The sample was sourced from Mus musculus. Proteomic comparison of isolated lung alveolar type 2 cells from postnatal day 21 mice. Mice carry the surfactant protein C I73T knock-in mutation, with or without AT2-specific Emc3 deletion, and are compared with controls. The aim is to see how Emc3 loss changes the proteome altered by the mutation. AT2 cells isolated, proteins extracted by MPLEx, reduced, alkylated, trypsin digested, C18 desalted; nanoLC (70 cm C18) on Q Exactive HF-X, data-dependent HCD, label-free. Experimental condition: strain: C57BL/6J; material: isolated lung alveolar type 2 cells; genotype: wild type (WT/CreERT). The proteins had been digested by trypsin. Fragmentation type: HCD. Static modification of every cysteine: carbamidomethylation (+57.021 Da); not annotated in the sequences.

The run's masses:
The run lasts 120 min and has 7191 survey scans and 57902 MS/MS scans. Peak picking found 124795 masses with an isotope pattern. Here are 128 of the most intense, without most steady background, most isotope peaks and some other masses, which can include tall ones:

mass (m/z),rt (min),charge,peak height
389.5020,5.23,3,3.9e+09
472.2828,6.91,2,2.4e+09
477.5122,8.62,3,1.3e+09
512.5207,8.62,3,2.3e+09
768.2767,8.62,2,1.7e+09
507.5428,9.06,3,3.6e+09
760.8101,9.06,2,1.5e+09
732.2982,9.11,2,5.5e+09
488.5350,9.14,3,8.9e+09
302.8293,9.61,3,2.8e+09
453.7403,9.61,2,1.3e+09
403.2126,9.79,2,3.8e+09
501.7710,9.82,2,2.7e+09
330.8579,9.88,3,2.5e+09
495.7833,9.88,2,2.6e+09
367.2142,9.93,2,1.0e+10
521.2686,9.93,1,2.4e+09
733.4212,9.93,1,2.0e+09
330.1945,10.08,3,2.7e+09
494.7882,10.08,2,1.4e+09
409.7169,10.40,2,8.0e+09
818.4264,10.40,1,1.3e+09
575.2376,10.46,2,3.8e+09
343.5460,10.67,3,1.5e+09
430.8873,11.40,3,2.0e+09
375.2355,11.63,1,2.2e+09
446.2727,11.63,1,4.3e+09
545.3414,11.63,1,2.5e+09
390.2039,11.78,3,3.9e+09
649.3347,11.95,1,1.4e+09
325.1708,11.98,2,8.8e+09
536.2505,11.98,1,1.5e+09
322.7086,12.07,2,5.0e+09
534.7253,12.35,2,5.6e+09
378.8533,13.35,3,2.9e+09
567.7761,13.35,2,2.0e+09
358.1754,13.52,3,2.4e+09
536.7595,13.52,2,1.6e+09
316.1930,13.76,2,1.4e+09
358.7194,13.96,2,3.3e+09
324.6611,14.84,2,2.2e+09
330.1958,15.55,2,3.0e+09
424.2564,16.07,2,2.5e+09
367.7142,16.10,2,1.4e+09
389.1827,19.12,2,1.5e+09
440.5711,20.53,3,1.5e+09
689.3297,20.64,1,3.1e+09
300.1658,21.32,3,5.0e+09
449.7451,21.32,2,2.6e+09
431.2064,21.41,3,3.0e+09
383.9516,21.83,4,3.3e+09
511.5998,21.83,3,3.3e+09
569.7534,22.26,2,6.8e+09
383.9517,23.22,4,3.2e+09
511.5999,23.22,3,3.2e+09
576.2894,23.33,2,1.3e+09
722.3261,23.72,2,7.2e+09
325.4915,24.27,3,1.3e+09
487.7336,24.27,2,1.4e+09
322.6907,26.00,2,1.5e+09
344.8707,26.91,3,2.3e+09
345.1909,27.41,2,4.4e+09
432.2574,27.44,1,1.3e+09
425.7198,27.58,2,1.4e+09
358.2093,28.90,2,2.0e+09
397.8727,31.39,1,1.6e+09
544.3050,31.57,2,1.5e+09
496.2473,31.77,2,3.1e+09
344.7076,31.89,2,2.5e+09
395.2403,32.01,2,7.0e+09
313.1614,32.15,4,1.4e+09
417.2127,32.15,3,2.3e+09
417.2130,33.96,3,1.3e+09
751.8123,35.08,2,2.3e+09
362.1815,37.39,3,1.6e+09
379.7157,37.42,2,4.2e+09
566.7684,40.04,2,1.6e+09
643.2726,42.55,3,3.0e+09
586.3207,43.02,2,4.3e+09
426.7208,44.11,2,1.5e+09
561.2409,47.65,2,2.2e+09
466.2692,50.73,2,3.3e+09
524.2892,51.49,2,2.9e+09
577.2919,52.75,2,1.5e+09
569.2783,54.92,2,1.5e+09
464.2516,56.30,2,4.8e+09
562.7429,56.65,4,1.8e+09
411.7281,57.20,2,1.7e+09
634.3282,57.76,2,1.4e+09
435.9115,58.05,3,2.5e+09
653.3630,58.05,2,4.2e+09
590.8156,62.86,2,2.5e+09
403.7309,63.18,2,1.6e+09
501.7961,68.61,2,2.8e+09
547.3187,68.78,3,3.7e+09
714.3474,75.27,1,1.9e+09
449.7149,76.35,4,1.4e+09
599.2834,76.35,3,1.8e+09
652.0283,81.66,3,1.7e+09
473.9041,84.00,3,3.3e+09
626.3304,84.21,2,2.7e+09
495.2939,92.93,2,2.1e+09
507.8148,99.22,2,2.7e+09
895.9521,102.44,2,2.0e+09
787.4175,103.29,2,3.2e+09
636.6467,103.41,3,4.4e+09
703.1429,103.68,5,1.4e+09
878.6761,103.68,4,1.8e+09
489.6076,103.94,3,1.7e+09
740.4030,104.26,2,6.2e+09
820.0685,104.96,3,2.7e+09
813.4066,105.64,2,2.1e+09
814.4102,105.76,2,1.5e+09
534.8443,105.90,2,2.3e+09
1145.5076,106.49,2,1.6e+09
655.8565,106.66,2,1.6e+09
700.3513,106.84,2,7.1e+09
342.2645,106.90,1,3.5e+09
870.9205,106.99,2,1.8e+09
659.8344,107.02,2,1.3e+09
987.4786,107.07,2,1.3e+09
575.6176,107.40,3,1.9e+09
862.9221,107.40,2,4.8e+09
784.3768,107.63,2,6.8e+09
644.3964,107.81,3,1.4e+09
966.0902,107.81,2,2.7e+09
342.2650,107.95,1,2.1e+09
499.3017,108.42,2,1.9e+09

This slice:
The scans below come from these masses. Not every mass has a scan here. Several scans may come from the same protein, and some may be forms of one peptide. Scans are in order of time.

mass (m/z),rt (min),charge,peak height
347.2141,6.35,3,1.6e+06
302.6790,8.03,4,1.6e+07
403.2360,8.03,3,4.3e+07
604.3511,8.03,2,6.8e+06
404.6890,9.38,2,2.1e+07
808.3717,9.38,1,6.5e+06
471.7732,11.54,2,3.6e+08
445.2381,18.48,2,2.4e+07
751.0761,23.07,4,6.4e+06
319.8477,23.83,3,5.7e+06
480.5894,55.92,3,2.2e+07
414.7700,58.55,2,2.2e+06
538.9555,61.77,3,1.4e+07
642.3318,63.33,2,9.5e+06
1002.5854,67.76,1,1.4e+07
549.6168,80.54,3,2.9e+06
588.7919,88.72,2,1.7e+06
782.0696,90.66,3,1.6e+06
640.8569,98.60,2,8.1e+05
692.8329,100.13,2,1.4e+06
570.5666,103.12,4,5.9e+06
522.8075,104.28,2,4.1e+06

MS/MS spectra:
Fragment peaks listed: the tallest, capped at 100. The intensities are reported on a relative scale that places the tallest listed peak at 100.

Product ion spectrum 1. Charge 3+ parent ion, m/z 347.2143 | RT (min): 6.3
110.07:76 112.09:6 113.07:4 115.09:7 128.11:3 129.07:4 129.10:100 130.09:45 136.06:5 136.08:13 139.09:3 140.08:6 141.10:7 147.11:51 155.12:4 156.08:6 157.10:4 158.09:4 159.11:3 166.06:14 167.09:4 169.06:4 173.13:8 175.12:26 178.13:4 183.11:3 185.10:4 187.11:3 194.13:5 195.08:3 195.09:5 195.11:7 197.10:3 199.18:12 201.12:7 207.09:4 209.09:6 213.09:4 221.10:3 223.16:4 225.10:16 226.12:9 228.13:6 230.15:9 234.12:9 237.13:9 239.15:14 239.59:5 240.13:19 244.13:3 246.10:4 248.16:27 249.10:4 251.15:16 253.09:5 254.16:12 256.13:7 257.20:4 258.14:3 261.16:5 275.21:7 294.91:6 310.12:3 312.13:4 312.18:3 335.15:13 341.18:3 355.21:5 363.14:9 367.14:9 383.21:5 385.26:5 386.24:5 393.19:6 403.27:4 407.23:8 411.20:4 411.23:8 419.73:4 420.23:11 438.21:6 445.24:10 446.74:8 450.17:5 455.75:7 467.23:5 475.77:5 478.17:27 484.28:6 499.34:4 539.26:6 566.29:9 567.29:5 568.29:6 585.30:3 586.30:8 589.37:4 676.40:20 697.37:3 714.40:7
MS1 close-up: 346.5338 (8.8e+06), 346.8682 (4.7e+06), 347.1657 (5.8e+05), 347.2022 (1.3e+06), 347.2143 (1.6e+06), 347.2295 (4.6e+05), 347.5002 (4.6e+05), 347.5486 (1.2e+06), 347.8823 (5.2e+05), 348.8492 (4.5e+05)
Fragment ions:
147.11 → y1 +K
275.21 → y2 +K
403.27 → y3 +Q
589.37 → y5 +SV
676.40 → y6 +S
407.23 → y7++ +H
383.21 → b7++
129.10 → y1-H2O
130.09 → y1-NH3
257.20 → y2-H2O
385.26 → y3-H2O
386.24 → y3-NH3
199.18 → a2
312.13 → int(HSS)
411.20 → int(HSSV)
110.07 → immonium H
Proposed peptide: IIHSSVQKK (confident)
Source protein: ER membrane protein complex subunit 1 (Emc1, Q8C7X2)

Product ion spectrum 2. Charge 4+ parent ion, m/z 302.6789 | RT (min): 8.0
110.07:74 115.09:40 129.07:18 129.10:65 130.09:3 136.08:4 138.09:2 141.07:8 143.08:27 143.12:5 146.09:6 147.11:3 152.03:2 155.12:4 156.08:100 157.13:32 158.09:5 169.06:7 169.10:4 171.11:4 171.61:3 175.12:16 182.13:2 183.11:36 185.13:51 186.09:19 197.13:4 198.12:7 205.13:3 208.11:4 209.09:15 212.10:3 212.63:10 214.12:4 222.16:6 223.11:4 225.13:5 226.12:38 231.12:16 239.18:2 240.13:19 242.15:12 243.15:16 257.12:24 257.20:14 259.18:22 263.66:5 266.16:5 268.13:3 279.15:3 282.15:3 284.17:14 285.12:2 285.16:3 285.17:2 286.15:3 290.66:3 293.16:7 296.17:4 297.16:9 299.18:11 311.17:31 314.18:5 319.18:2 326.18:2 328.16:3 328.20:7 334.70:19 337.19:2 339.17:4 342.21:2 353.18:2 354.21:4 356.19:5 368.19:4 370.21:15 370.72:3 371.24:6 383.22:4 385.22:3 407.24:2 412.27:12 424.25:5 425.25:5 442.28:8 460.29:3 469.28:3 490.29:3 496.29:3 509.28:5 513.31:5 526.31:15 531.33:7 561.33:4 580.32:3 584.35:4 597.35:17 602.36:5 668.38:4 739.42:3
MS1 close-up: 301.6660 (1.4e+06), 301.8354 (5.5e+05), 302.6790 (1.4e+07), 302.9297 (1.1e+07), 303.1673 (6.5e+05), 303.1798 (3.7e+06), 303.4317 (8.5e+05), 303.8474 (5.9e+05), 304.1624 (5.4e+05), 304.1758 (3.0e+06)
Fragment ions:
156.08 → y1 +H
284.17 → y2 +K
412.27 → y3 +K
138.09 → y3+++
526.31 → y4 +N
263.66 → y4++
597.35 → y5 +A
299.18 → y5++
668.38 → y6 +A
334.70 → y6++
739.42 → y7 +A
185.13 → b2 +IA
242.15 → b3 +G
370.21 → b4 +Q
469.28 → b5 +V
266.16 → y2-H2O
198.12 → y3-NH3++
509.28 → y4-NH3
580.32 → y5-NH3
290.66 → y5-NH3++
326.18 → y6-NH3++
353.18 → b4-NH3
157.13 → a2
342.21 → a4
214.12 → int(AAA)
257.12 → int(AGQ)
285.16 → int(GQV)
314.18 → int(ANK)
328.16 → int(AAAN)
356.19 → int(AGQV)
371.24 → int(NKK)
385.22 → int(AANK)
442.28 → int(ANKK)
110.07 → immonium H
Proposed peptide: IAGQVAAANKKH (confident)
Source protein: Small ribosomal subunit protein eS19 (Rps19, Q9CZX8)

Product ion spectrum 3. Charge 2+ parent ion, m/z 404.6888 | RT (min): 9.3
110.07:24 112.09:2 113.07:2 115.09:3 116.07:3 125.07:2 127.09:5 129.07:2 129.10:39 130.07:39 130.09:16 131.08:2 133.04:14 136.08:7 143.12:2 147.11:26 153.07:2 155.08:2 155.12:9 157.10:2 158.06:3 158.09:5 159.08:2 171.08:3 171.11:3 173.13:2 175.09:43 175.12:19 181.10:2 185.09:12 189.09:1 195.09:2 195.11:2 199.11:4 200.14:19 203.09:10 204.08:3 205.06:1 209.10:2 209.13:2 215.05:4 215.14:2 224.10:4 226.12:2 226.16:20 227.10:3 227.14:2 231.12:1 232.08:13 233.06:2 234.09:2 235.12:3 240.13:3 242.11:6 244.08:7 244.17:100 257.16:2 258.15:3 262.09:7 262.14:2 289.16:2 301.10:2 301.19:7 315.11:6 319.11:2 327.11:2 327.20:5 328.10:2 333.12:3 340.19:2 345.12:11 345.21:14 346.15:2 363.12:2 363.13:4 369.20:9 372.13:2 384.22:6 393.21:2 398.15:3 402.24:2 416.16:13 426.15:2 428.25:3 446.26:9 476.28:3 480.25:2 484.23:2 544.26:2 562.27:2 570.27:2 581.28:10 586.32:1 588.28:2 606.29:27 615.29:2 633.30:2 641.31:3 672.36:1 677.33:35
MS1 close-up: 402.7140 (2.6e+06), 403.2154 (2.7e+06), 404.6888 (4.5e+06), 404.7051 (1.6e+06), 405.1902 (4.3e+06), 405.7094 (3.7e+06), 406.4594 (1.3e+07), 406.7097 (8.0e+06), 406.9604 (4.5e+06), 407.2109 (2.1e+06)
Fragment ions:
147.11 → y1 +K
244.17 → y2 +P
345.21 → y3 +T
446.26 → y4 +T
606.29 → y5 +C
677.33 → y6 +A
203.09 → b2 +MA
363.12 → b3 +C
129.10 → y1-H2O
130.09 → y1-NH3
226.16 → y2-H2O
227.14 → y2-NH3
327.20 → y3-H2O
428.25 → y4-H2O
588.28 → y5-H2O
175.09 → a2
315.11 → int(ACT-H2O)
333.12 → int(ACT)
345.12 → int(CTT-H2O)
363.13 → int(CTT)
133.04 → immonium C(cam)
Proposed peptide: MACTTPK (confident)
Source protein: WAP four-disulfide core domain protein 2 (Wfdc2, Q9DAU7)

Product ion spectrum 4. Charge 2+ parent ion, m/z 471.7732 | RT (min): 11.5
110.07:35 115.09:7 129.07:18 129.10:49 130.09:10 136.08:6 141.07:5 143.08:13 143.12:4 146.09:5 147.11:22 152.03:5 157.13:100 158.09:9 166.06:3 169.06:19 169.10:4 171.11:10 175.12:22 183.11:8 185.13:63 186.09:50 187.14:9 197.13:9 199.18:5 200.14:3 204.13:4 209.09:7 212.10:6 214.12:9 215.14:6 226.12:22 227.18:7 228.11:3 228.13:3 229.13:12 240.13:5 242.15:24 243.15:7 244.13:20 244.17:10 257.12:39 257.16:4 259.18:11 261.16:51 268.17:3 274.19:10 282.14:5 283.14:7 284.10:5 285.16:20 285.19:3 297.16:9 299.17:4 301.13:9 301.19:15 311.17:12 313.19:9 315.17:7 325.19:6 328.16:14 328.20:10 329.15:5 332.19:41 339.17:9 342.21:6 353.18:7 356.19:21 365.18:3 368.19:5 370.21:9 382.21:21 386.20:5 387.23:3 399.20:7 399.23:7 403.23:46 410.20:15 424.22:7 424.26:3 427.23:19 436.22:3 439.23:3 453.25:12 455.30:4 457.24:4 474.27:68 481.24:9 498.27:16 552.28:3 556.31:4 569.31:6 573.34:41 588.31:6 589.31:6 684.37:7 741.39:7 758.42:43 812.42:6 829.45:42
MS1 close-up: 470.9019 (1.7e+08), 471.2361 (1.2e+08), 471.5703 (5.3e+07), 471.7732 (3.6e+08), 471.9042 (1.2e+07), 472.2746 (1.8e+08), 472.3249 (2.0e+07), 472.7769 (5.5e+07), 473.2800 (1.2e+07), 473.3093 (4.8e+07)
Relative to scan 2, the neutral mass is about 265.15 Da lighter. Recurring here: that scan's b2, b3 and b4. Moved by the same mass: that scan's y3 to 147.11 (y1 here), y4 to 261.16 (y2 here), y5 to 332.19 (y3 here), y6 to 403.23 (y4 here), y7 to 474.27 (y5 here).
Fragment ions:
147.11 → y1 +K
261.16 → y2 +N
332.19 → y3 +A
403.23 → y4 +A
474.27 → y5 +A
573.34 → y6 +V
758.42 → y8 +GQ
829.45 → y9 +A
185.13 → b2 +IA
242.15 → b3 +G
370.21 → b4 +Q
129.10 → y1-H2O
130.09 → y1-NH3
243.15 → y2-H2O
244.13 → y2-NH3
315.17 → y3-NH3
386.20 → y4-NH3
457.24 → y5-NH3
556.31 → y6-NH3
684.37 → y7-NH3
741.39 → y8-NH3
812.42 → y9-NH3
353.18 → b4-NH3
157.13 → a2
342.21 → a4
115.09 → int(AA-CO)
129.07 → int(AG)
143.08 → int(AA)
143.12 → int(VA-CO)
158.09 → int(GQ-CO)
171.11 → int(VA)
186.09 → int(GQ)
200.14 → int(QV-CO)
214.12 → int(AAA)
228.13 → int(QV)
257.12 → int(AGQ)
285.16 → int(GQV)
299.17 → int(QVA)
313.19 → int(VAAA)
328.16 → int(AAAN)
356.19 → int(AGQV)
Proposed peptide: IAGQVAAANK (confident)
Source protein: Small ribosomal subunit protein eS19 (Rps19, Q9CZX8)

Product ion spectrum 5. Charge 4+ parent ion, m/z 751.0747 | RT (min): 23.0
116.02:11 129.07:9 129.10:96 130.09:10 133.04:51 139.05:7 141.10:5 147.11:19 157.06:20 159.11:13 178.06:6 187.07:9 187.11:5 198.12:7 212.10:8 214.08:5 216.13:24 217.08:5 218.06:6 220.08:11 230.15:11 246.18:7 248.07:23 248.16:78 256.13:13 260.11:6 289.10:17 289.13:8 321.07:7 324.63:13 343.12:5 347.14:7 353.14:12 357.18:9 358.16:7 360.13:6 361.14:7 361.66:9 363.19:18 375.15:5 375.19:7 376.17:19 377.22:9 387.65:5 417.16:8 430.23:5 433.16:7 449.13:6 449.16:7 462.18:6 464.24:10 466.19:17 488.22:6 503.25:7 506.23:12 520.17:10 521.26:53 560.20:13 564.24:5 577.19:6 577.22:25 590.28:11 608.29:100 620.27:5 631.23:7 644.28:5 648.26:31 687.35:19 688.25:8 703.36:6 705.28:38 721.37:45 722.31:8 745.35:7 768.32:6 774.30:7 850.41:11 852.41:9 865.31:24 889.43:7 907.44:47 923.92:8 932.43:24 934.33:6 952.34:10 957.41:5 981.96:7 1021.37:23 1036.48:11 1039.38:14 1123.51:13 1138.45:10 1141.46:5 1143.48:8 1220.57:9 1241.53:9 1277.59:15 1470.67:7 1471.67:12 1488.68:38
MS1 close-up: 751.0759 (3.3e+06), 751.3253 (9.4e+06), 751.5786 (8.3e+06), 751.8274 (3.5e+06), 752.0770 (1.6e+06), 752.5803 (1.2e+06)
Fragment ions:
147.11 → y1 +K
248.16 → y2 +T
363.19 → y3 +D
464.24 → y4 +T
521.26 → y5 +G
608.29 → y6 +S
721.37 → y7 +L
850.41 → y8 +E
907.44 → y9 +G
1036.48 → y10 +E
1123.51 → y11 +S
1220.57 → y12 +P
1277.59 → y13 +G
1488.68 → y15 +PN
852.41 → y17++ +SK
932.43 → y18++ +C
981.96 → y19++ +V
289.13 → b2 +KC
449.16 → b3 +C
577.22 → b4 +Q
648.26 → b5 +A
324.63 → b5++
705.28 → b6 +G
353.14 → b6++
865.31 → b7 +C
433.16 → b7++
952.34 → b8 +S
1039.38 → b9 +S
1138.45 → b10 +V
129.10 → y1-H2O
130.09 → y1-NH3
230.15 → y2-H2O
503.25 → y5-H2O
590.28 → y6-H2O
703.36 → y7-H2O
889.43 → y9-H2O
1470.67 → y15-H2O
1471.67 → y15-NH3
923.92 → y18-NH3++
560.20 → b4-NH3
631.23 → b5-NH3
688.25 → b6-NH3
934.33 → b8-H2O
1021.37 → b9-H2O
620.27 → a5
129.07 → int(AG)
159.11 → int(SV-CO)
187.07 → int(EG)
187.11 → int(SV)
198.12 → int(SK-H2O)
212.10 → int(PN)
216.13 → int(SK)
217.08 → int(SE)
218.06 → int(GC)
220.08 → int(CS-CO)
248.07 → int(CS)
260.11 → int(VC)
289.10 → int(CQ)
321.07 → int(CC)
347.14 → int(SVC)
358.16 → int(CSK-H2O)
360.13 → int(CQA)
361.14 → int(SGTD)
375.15 → int(GTDT)
376.17 → int(CSK)
417.16 → int(CQAG)
449.13 → int(CCQ)
520.17 → int(CCQA)
133.04 → immonium C(cam)
Proposed peptide: KCCQAGCSSVCSKPNGPSEGELSGTDTK (confident)
Source protein: WAP four-disulfide core domain protein 2 (Wfdc2, Q9DAU7)

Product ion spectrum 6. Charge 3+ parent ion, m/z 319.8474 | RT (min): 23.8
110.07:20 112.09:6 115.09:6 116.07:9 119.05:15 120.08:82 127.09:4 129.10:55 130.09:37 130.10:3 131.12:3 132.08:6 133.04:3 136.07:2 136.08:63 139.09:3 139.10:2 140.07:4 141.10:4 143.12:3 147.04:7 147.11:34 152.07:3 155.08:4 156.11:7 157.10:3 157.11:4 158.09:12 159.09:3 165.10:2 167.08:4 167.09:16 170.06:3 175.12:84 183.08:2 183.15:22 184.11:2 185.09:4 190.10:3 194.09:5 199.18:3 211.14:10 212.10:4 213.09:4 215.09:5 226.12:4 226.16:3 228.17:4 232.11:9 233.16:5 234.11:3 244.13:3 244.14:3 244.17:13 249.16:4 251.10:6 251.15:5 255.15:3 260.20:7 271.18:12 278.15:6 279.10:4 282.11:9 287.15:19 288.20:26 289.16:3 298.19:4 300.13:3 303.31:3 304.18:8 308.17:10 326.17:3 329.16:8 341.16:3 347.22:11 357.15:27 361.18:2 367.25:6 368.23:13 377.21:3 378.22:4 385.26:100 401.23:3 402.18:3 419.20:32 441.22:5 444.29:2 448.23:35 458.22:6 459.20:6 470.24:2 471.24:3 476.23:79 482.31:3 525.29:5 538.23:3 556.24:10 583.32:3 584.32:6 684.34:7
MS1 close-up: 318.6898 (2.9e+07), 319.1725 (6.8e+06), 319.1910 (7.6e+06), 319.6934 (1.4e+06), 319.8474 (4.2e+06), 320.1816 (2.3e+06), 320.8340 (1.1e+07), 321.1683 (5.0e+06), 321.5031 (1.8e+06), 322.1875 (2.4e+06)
Fragment ions:
175.12 → y1 +R
288.20 → y2 +L
385.26 → y3 +P
482.31 → y4 +P
304.18 → b2 +FR
419.20 → b3 +D
476.23 → b4 +G
157.11 → y1-H2O
158.09 → y1-NH3
271.18 → y2-NH3
367.25 → y3-H2O
368.23 → y3-NH3
287.15 → b2-NH3
402.18 → b3-NH3
458.22 → b4-H2O
459.20 → b4-NH3
448.23 → a4
127.09 → int(GP-CO)
155.08 → int(GP)
183.15 → int(PL-CO)
211.14 → int(PL)
329.16 → int(RDG)
112.09 → immonium R-NH3
120.08 → immonium F
Proposed peptide: FRDGPPLR (confident)
Source protein: Eukaryotic translation initiation factor 4H (Eif4h, Q9WUK2)

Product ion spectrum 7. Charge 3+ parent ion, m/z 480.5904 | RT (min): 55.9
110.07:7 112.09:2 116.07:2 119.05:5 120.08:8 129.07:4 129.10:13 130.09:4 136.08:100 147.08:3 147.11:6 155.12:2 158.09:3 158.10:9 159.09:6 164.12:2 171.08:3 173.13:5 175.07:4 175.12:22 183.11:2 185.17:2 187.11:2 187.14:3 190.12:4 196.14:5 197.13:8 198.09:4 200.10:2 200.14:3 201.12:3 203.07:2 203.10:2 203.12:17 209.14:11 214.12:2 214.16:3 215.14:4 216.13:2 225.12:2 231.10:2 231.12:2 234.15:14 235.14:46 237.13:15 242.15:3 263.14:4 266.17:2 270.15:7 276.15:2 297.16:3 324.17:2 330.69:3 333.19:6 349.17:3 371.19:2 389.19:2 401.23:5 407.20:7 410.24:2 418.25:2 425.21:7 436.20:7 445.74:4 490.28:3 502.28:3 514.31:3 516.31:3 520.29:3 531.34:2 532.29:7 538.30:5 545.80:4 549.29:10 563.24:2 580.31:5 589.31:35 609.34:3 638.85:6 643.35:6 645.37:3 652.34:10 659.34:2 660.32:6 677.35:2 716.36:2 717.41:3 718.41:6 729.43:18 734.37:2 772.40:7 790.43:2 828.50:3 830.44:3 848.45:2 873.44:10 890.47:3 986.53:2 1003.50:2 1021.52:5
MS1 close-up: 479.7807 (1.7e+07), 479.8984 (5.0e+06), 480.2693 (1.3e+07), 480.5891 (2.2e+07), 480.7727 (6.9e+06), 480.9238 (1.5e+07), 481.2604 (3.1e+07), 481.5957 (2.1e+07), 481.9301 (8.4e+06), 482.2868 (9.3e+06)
Fragment ions:
175.12 → y1 +R
418.25 → y3 +SR
531.34 → y4 +I
266.17 → y4++
330.69 → y5++ +E
890.47 → y7 +TE
445.74 → y7++
502.28 → y8++ +L
545.80 → y9++ +S
589.31 → y10++ +S
638.85 → y11++ +V
263.14 → b2 +YV
158.09 → y1-NH3
401.23 → y3-NH3
514.31 → y4-NH3
643.35 → y5-NH3
772.40 → y6-NH3
873.44 → y7-NH3
986.53 → y8-NH3
580.31 → y10-H2O++
235.14 → a2
147.08 → int(SS-CO)
173.13 → int(SL-CO)
175.07 → int(SS)
183.11 → int(SL-H2O)
187.11 → int(VS)
187.14 → int(LT-CO)
197.13 → int(LT-H2O)
201.12 → int(SL)
203.10 → int(TE-CO)
215.14 → int(LT)
231.10 → int(TE)
112.09 → immonium R-NH3
136.08 → immonium Y
Proposed peptide: YVSSLTEEISRR (confident)
Source protein: Protein ERGIC-53 (Lman1, Q9D0F3)

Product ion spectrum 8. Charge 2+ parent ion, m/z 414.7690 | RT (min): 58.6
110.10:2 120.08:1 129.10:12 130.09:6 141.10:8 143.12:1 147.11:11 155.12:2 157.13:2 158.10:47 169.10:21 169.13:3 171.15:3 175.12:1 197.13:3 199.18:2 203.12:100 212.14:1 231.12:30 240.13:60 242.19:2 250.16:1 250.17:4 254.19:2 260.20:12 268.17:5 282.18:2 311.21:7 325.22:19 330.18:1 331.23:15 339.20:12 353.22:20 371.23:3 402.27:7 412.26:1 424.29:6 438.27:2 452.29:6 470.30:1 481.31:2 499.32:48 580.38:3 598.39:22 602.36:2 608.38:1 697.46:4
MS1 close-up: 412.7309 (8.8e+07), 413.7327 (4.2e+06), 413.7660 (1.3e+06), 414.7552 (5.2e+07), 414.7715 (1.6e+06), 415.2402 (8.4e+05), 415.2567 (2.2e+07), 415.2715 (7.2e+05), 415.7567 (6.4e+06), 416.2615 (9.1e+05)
Fragment ions: nothing assigned
Proposed peptide: unidentified
Seems to contain ions of: MVVPAALK (2+), giving y1 147.11, b2 231.12, y2 260.20, b3 330.18, y3 331.23, y4 402.27, y5 499.32, y6 598.39, y7 697.46

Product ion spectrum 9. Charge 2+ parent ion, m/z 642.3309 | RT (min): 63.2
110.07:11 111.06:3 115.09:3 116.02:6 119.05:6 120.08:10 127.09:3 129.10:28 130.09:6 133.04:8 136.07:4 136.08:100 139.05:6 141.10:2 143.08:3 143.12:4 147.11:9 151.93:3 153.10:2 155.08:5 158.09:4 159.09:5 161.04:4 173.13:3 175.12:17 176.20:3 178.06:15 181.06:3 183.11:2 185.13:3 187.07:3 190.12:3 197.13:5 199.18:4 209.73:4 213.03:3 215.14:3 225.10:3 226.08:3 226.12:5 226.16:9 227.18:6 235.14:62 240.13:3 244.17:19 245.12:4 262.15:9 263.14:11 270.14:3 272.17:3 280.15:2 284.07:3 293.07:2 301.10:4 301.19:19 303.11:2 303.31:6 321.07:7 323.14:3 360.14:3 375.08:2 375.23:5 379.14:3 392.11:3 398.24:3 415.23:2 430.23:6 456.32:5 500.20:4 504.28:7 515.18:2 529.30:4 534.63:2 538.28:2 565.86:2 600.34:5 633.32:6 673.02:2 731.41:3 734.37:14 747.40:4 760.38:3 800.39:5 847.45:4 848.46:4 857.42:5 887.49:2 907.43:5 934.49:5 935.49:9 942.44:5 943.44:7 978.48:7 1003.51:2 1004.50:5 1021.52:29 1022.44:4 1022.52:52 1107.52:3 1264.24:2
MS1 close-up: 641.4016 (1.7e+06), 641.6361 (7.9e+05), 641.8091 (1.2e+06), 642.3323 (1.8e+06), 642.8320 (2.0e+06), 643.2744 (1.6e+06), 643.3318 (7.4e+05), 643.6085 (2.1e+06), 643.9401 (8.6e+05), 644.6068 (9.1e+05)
Relative to scan 7, the neutral mass is about 156.10 Da lighter. The peaks in common include scan 7's b2 and y1. Shifted by that mass: scan 7's y3 to 262.15 (y2 here), y4 to 375.23 (y3 here), y7 to 734.37 (y6 here).
Fragment ions:
175.12 → y1 +R
262.15 → y2 +S
375.23 → y3 +I
504.28 → y4 +E
633.32 → y5 +E
734.37 → y6 +T
847.45 → y7 +L
934.49 → y8 +S
1021.52 → y9 +S
263.14 → b2 +YV
158.09 → y1-NH3
1003.51 → y9-H2O
1004.50 → b9-H2O
235.14 → a2
197.13 → int(LT-H2O)
215.14 → int(LT)
360.14 → int(TEE)
136.08 → immonium Y
Proposed peptide: YVSSLTEEISR (confident)
Source protein: Protein ERGIC-53 (Lman1, Q9D0F3)
Looks chimeric with: CCAADDKEACFAVEGPK (3+), giving y1 147.11, y2 244.17, y3 301.19, b2 321.07, b3 392.11, y4 430.23, y5 529.30, y6 600.34, y7 747.40, y8 907.43, y9 978.48, y10 1107.52

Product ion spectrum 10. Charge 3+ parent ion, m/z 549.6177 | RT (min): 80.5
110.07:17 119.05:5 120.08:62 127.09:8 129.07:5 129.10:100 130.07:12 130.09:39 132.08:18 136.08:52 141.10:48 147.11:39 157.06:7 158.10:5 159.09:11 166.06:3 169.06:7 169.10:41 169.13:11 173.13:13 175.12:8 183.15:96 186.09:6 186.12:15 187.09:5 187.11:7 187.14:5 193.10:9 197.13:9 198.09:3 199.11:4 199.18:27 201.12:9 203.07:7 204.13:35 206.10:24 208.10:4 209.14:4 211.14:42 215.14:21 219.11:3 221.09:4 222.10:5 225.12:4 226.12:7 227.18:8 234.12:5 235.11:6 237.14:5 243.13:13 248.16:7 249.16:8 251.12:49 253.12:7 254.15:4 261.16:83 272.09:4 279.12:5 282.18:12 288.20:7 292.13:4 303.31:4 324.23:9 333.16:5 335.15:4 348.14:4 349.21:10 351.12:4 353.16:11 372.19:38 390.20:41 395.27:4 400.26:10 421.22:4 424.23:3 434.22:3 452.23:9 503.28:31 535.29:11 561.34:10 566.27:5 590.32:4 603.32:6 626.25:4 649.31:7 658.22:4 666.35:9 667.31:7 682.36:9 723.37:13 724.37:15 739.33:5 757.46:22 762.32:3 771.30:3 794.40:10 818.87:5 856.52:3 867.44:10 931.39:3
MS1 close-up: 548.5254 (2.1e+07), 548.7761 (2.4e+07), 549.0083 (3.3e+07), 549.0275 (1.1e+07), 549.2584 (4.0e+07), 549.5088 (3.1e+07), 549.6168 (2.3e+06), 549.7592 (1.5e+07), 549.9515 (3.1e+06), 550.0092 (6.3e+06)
Fragment ions:
147.11 → y1 +K
248.16 → y2 +T
349.21 → y3 +T
535.29 → y4 +W
682.36 → y5 +F
867.44 → y7 +GQ
353.16 → b3 +SQH
452.23 → b4 +V
566.27 → b5 +N
667.31 → b6 +T
129.10 → y1-H2O
130.09 → y1-NH3
198.09 → b2-H2O
335.15 → b3-H2O
649.31 → b6-H2O
424.23 → a4
110.07 → immonium H
120.08 → immonium F
159.09 → immonium W
Proposed peptide: SQHVNTLGQFWTTK (confident)
Source protein: Short-chain dehydrogenase/reductase 3 (Dhrs3, O88876)

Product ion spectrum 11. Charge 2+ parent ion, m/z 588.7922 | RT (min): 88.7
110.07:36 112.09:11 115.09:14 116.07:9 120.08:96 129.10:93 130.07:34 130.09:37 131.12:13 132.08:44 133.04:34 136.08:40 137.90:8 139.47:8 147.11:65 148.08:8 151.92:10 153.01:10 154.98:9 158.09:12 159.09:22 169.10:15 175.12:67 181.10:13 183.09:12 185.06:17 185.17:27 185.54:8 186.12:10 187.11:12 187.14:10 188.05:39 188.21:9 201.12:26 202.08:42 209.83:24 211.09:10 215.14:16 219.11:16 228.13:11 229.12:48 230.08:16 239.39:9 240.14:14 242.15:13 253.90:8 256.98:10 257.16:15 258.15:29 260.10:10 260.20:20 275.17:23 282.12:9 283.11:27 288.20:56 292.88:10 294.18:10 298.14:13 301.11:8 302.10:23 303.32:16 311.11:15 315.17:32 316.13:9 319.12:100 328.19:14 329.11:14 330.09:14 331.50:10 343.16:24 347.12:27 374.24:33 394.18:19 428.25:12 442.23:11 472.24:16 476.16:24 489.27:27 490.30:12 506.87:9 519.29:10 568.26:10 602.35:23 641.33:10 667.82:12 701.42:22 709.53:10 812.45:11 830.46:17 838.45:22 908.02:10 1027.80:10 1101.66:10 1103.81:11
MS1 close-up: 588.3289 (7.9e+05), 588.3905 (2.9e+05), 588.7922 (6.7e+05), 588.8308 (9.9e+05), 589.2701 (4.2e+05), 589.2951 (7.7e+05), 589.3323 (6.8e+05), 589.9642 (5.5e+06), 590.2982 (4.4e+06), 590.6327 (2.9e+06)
Fragment ions:
147.11 → y1 +K
260.20 → y2 +I
374.24 → y3 +N
489.27 → y4 +D
602.35 → y5 +I
701.42 → y6 +V
830.46 → y7 +E
347.12 → b2 +CW
476.16 → b3 +E
129.10 → y1-H2O
130.09 → y1-NH3
472.24 → y4-NH3
812.45 → y7-H2O
329.11 → b2-H2O
133.04 → a1
319.12 → a2
328.19 → int(VID)
343.16 → int(IDN)
442.23 → int(VIDN)
159.09 → immonium W
Proposed peptide: CWEVIDNIK (confident)
Source protein: FSD1-like protein (Fsd1l, Q8BYN5)

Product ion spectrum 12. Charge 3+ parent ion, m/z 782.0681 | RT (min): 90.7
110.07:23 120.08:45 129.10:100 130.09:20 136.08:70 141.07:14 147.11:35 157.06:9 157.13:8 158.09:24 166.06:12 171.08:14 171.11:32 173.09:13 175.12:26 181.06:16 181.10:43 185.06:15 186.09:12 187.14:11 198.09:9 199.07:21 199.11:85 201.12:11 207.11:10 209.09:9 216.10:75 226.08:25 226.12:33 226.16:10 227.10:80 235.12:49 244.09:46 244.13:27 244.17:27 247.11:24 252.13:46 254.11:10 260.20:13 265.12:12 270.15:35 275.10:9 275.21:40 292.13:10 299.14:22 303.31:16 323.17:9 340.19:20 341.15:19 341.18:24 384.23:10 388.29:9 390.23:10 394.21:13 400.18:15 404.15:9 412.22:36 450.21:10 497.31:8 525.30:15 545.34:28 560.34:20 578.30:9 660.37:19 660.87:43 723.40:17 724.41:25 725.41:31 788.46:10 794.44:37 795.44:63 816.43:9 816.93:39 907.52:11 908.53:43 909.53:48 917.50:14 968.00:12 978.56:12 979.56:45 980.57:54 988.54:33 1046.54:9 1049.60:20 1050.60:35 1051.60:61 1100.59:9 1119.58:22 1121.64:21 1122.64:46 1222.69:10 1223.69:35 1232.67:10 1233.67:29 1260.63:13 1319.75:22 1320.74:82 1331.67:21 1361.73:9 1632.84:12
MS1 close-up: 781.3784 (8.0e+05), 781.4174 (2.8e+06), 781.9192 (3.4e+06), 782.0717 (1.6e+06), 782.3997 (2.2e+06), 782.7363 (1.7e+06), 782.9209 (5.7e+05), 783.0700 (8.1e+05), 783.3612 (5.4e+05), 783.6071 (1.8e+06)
Fragment ions:
175.12 → y1 +R
545.34 → y5
660.37 → y6 +D
788.46 → y7 +K
917.50 → y8 +E
988.54 → y9 +A
1119.58 → y10 +M
1232.67 → y11 +L
816.43 → y15++
186.09 → b2 +NA
158.09 → a2
Proposed peptide: NAPELSTPSSQLMAEKDLASVR (fairly confident)
Source protein: Uncharacterized protein C6orf132 homolog (Q91Z58)

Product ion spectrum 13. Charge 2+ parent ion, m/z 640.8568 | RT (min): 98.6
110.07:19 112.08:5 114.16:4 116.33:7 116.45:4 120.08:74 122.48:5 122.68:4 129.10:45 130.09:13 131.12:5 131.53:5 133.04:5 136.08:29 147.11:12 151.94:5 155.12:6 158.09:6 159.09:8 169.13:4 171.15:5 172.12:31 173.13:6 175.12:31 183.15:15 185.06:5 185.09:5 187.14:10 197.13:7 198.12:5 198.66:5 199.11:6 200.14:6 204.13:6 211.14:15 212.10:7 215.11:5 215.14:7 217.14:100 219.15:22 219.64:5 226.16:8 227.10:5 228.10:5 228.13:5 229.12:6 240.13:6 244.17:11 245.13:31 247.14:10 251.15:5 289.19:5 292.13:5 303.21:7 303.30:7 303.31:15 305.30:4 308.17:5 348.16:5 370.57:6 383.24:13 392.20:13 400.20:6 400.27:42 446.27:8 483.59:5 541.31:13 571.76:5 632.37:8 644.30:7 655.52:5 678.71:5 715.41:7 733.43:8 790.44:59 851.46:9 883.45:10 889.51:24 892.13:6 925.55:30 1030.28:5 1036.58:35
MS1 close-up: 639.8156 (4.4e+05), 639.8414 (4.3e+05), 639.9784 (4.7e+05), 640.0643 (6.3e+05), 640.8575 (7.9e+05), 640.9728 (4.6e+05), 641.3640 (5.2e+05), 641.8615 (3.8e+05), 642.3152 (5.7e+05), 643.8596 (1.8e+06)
Fragment ions:
175.12 → y1 +R
446.27 → y4 +GTI
632.37 → y6 +SV
733.43 → y7 +T
790.44 → y8 +G
889.51 → y9 +V
1036.58 → y10 +F
245.13 → b2 +MI
392.20 → b3 +F
158.09 → y1-NH3
715.41 → y7-H2O
217.14 → a2
120.08 → immonium F
Proposed peptide: MIFVGTSVGTIR (confident)
Source protein: Cilia- and flagella-associated protein 57 (Cfap57, Q9D180)

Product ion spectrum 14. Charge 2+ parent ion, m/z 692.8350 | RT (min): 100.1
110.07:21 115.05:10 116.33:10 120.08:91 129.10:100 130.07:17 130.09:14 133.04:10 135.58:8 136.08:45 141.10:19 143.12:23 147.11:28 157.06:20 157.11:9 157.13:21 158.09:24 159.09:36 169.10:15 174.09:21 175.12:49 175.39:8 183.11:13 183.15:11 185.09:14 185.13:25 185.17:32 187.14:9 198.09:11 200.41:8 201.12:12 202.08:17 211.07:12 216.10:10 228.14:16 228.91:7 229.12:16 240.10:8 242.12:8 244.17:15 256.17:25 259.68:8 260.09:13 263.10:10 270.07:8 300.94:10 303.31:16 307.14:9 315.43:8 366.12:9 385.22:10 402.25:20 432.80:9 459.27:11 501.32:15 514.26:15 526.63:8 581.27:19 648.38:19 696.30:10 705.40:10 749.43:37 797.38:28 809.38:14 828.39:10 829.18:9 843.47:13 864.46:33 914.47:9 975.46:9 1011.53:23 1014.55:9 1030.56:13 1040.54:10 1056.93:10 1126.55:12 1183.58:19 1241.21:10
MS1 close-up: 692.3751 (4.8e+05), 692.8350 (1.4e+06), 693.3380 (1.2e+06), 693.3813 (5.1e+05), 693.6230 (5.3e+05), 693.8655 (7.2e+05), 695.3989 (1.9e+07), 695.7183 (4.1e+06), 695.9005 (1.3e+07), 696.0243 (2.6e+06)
Fragment ions:
175.12 → y1 +R
402.25 → y3 +NL
501.32 → y4 +V
648.38 → y5 +F
749.43 → y6 +T
864.46 → y7 +D
1011.53 → y8 +F
1126.55 → y9 +D
1183.58 → y10 +G
202.08 → b2 +NS
157.11 → y1-H2O
158.09 → y1-NH3
385.22 → y3-NH3
174.09 → a2
260.09 → int(SGD)
120.08 → immonium F
Proposed peptide: NSGDFDTFVNLR (fairly confident)
Source protein: Mucin-2 (Muc5ac, E9QAQ8)

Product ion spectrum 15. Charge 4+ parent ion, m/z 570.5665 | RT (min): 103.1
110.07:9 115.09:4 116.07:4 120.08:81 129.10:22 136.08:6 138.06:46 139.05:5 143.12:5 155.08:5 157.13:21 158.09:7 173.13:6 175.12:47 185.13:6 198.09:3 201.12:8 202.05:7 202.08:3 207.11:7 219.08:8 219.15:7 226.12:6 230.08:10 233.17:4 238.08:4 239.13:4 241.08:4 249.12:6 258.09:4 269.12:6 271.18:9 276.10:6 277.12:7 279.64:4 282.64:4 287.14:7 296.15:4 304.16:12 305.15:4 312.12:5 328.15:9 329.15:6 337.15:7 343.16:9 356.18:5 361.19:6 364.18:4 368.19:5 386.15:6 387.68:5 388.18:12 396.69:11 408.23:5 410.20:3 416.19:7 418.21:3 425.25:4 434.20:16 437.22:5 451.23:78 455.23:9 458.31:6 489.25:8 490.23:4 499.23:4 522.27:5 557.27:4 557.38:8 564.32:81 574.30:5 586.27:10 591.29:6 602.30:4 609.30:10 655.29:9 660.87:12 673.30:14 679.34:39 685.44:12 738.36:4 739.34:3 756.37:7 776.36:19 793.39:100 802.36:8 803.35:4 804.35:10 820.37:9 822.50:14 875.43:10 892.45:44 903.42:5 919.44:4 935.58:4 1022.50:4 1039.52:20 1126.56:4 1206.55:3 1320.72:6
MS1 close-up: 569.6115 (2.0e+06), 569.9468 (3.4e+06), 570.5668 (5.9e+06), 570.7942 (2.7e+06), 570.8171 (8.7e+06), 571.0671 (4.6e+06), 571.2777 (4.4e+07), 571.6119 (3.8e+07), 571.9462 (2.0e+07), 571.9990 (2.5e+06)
Fragment ions:
175.12 → y1 +R
458.31 → y4 +IVA
557.38 → y5 +V
685.44 → y6 +Q
822.50 → y7 +H
935.58 → y8 +L
1320.72 → y11 +PCQ
660.87 → y11++
185.13 → b2 +AL
158.09 → y1-NH3
157.13 → a2
110.07 → immonium H
120.08 → immonium F
Proposed peptide: ALEEAGFKLPCQLHQVIVAR (fairly confident)
Source protein: Calpain-2 catalytic subunit (Capn2, O08529)

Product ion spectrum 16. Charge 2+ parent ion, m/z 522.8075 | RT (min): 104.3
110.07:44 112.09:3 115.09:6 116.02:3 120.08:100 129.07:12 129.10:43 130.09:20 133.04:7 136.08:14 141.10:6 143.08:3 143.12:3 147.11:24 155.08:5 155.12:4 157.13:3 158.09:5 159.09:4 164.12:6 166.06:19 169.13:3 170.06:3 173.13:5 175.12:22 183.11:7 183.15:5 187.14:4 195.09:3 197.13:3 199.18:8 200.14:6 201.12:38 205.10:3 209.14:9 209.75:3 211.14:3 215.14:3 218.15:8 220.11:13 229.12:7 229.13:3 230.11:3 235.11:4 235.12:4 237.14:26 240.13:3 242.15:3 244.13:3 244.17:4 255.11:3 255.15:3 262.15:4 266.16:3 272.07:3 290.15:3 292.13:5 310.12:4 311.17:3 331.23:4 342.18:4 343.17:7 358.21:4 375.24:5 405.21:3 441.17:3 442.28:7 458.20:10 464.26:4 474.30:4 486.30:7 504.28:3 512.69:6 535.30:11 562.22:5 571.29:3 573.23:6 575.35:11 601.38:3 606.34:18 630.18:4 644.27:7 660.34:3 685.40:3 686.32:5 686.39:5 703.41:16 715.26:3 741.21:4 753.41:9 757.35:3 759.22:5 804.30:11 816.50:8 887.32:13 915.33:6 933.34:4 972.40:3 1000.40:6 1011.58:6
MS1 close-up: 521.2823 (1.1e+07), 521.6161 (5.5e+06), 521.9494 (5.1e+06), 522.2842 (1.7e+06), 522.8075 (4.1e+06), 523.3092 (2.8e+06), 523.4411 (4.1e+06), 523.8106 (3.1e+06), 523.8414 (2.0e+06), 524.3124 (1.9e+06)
Fragment ions:
175.12 → y1 +R
262.15 → y2 +S
375.24 → y3 +L
474.30 → y4 +V
575.35 → y5 +T
703.41 → y6 +Q
816.50 → y7 +I
229.12 → b2 +DI
158.09 → y1-NH3
358.21 → y3-NH3
685.40 → y6-H2O
686.39 → y6-NH3
201.12 → a2
112.09 → immonium R-NH3
Proposed peptide: DIIQTVLSR (confident)
Source protein: AP-1 complex subunit sigma-3 (Ap1s3, Q7TN05)

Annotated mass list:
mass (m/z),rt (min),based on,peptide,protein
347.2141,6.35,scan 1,IIHSSVQKK,Emc1
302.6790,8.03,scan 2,IAGQVAAANKKH,Rps19
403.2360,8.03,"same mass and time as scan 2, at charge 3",IAGQVAAANKKH,Rps19
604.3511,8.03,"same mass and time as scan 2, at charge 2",IAGQVAAANKKH,Rps19
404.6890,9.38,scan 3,MACTTPK,Wfdc2
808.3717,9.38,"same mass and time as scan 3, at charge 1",MACTTPK,Wfdc2
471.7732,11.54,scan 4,IAGQVAAANK,Rps19
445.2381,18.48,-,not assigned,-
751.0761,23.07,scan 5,KCCQAGCSSVCSKPNGPSEGELSGTDTK,Wfdc2
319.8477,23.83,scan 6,FRDGPPLR,Eif4h
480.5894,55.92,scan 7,YVSSLTEEISRR,Lman1
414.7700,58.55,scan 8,not assigned,-
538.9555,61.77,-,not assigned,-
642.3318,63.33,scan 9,YVSSLTEEISR,Lman1
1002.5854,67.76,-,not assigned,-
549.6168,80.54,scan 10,SQHVNTLGQFWTTK,Dhrs3
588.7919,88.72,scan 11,CWEVIDNIK,Fsd1l
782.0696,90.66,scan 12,NAPELSTPSSQLMAEKDLASVR,Uncharacterized protein C6orf132 homolog (Q91Z58)
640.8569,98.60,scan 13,MIFVGTSVGTIR,Cfap57
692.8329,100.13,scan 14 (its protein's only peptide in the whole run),NSGDFDTFVNLR,Muc5ac (rests on one peptide)
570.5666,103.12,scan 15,ALEEAGFKLPCQLHQVIVAR,Capn2
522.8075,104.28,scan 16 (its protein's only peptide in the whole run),DIIQTVLSR,Ap1s3 (rests on one peptide)

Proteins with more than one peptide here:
- Scans 2 and 4: 2 peptides of Small ribosomal subunit protein eS19 (Rps19, Q9CZX8). These scans cover residues 134-145 of its 145 residues.
- Scans 3 and 5: 2 peptides of WAP four-disulfide core domain protein 2 (Wfdc2, Q9DAU7). These scans cover residues 60-87 and 167-173 of its 174 residues.
- Scans 7 and 9: 2 peptides of Protein ERGIC-53 (Lman1, Q9D0F3). These scans cover residues 370-381 of its 517 residues.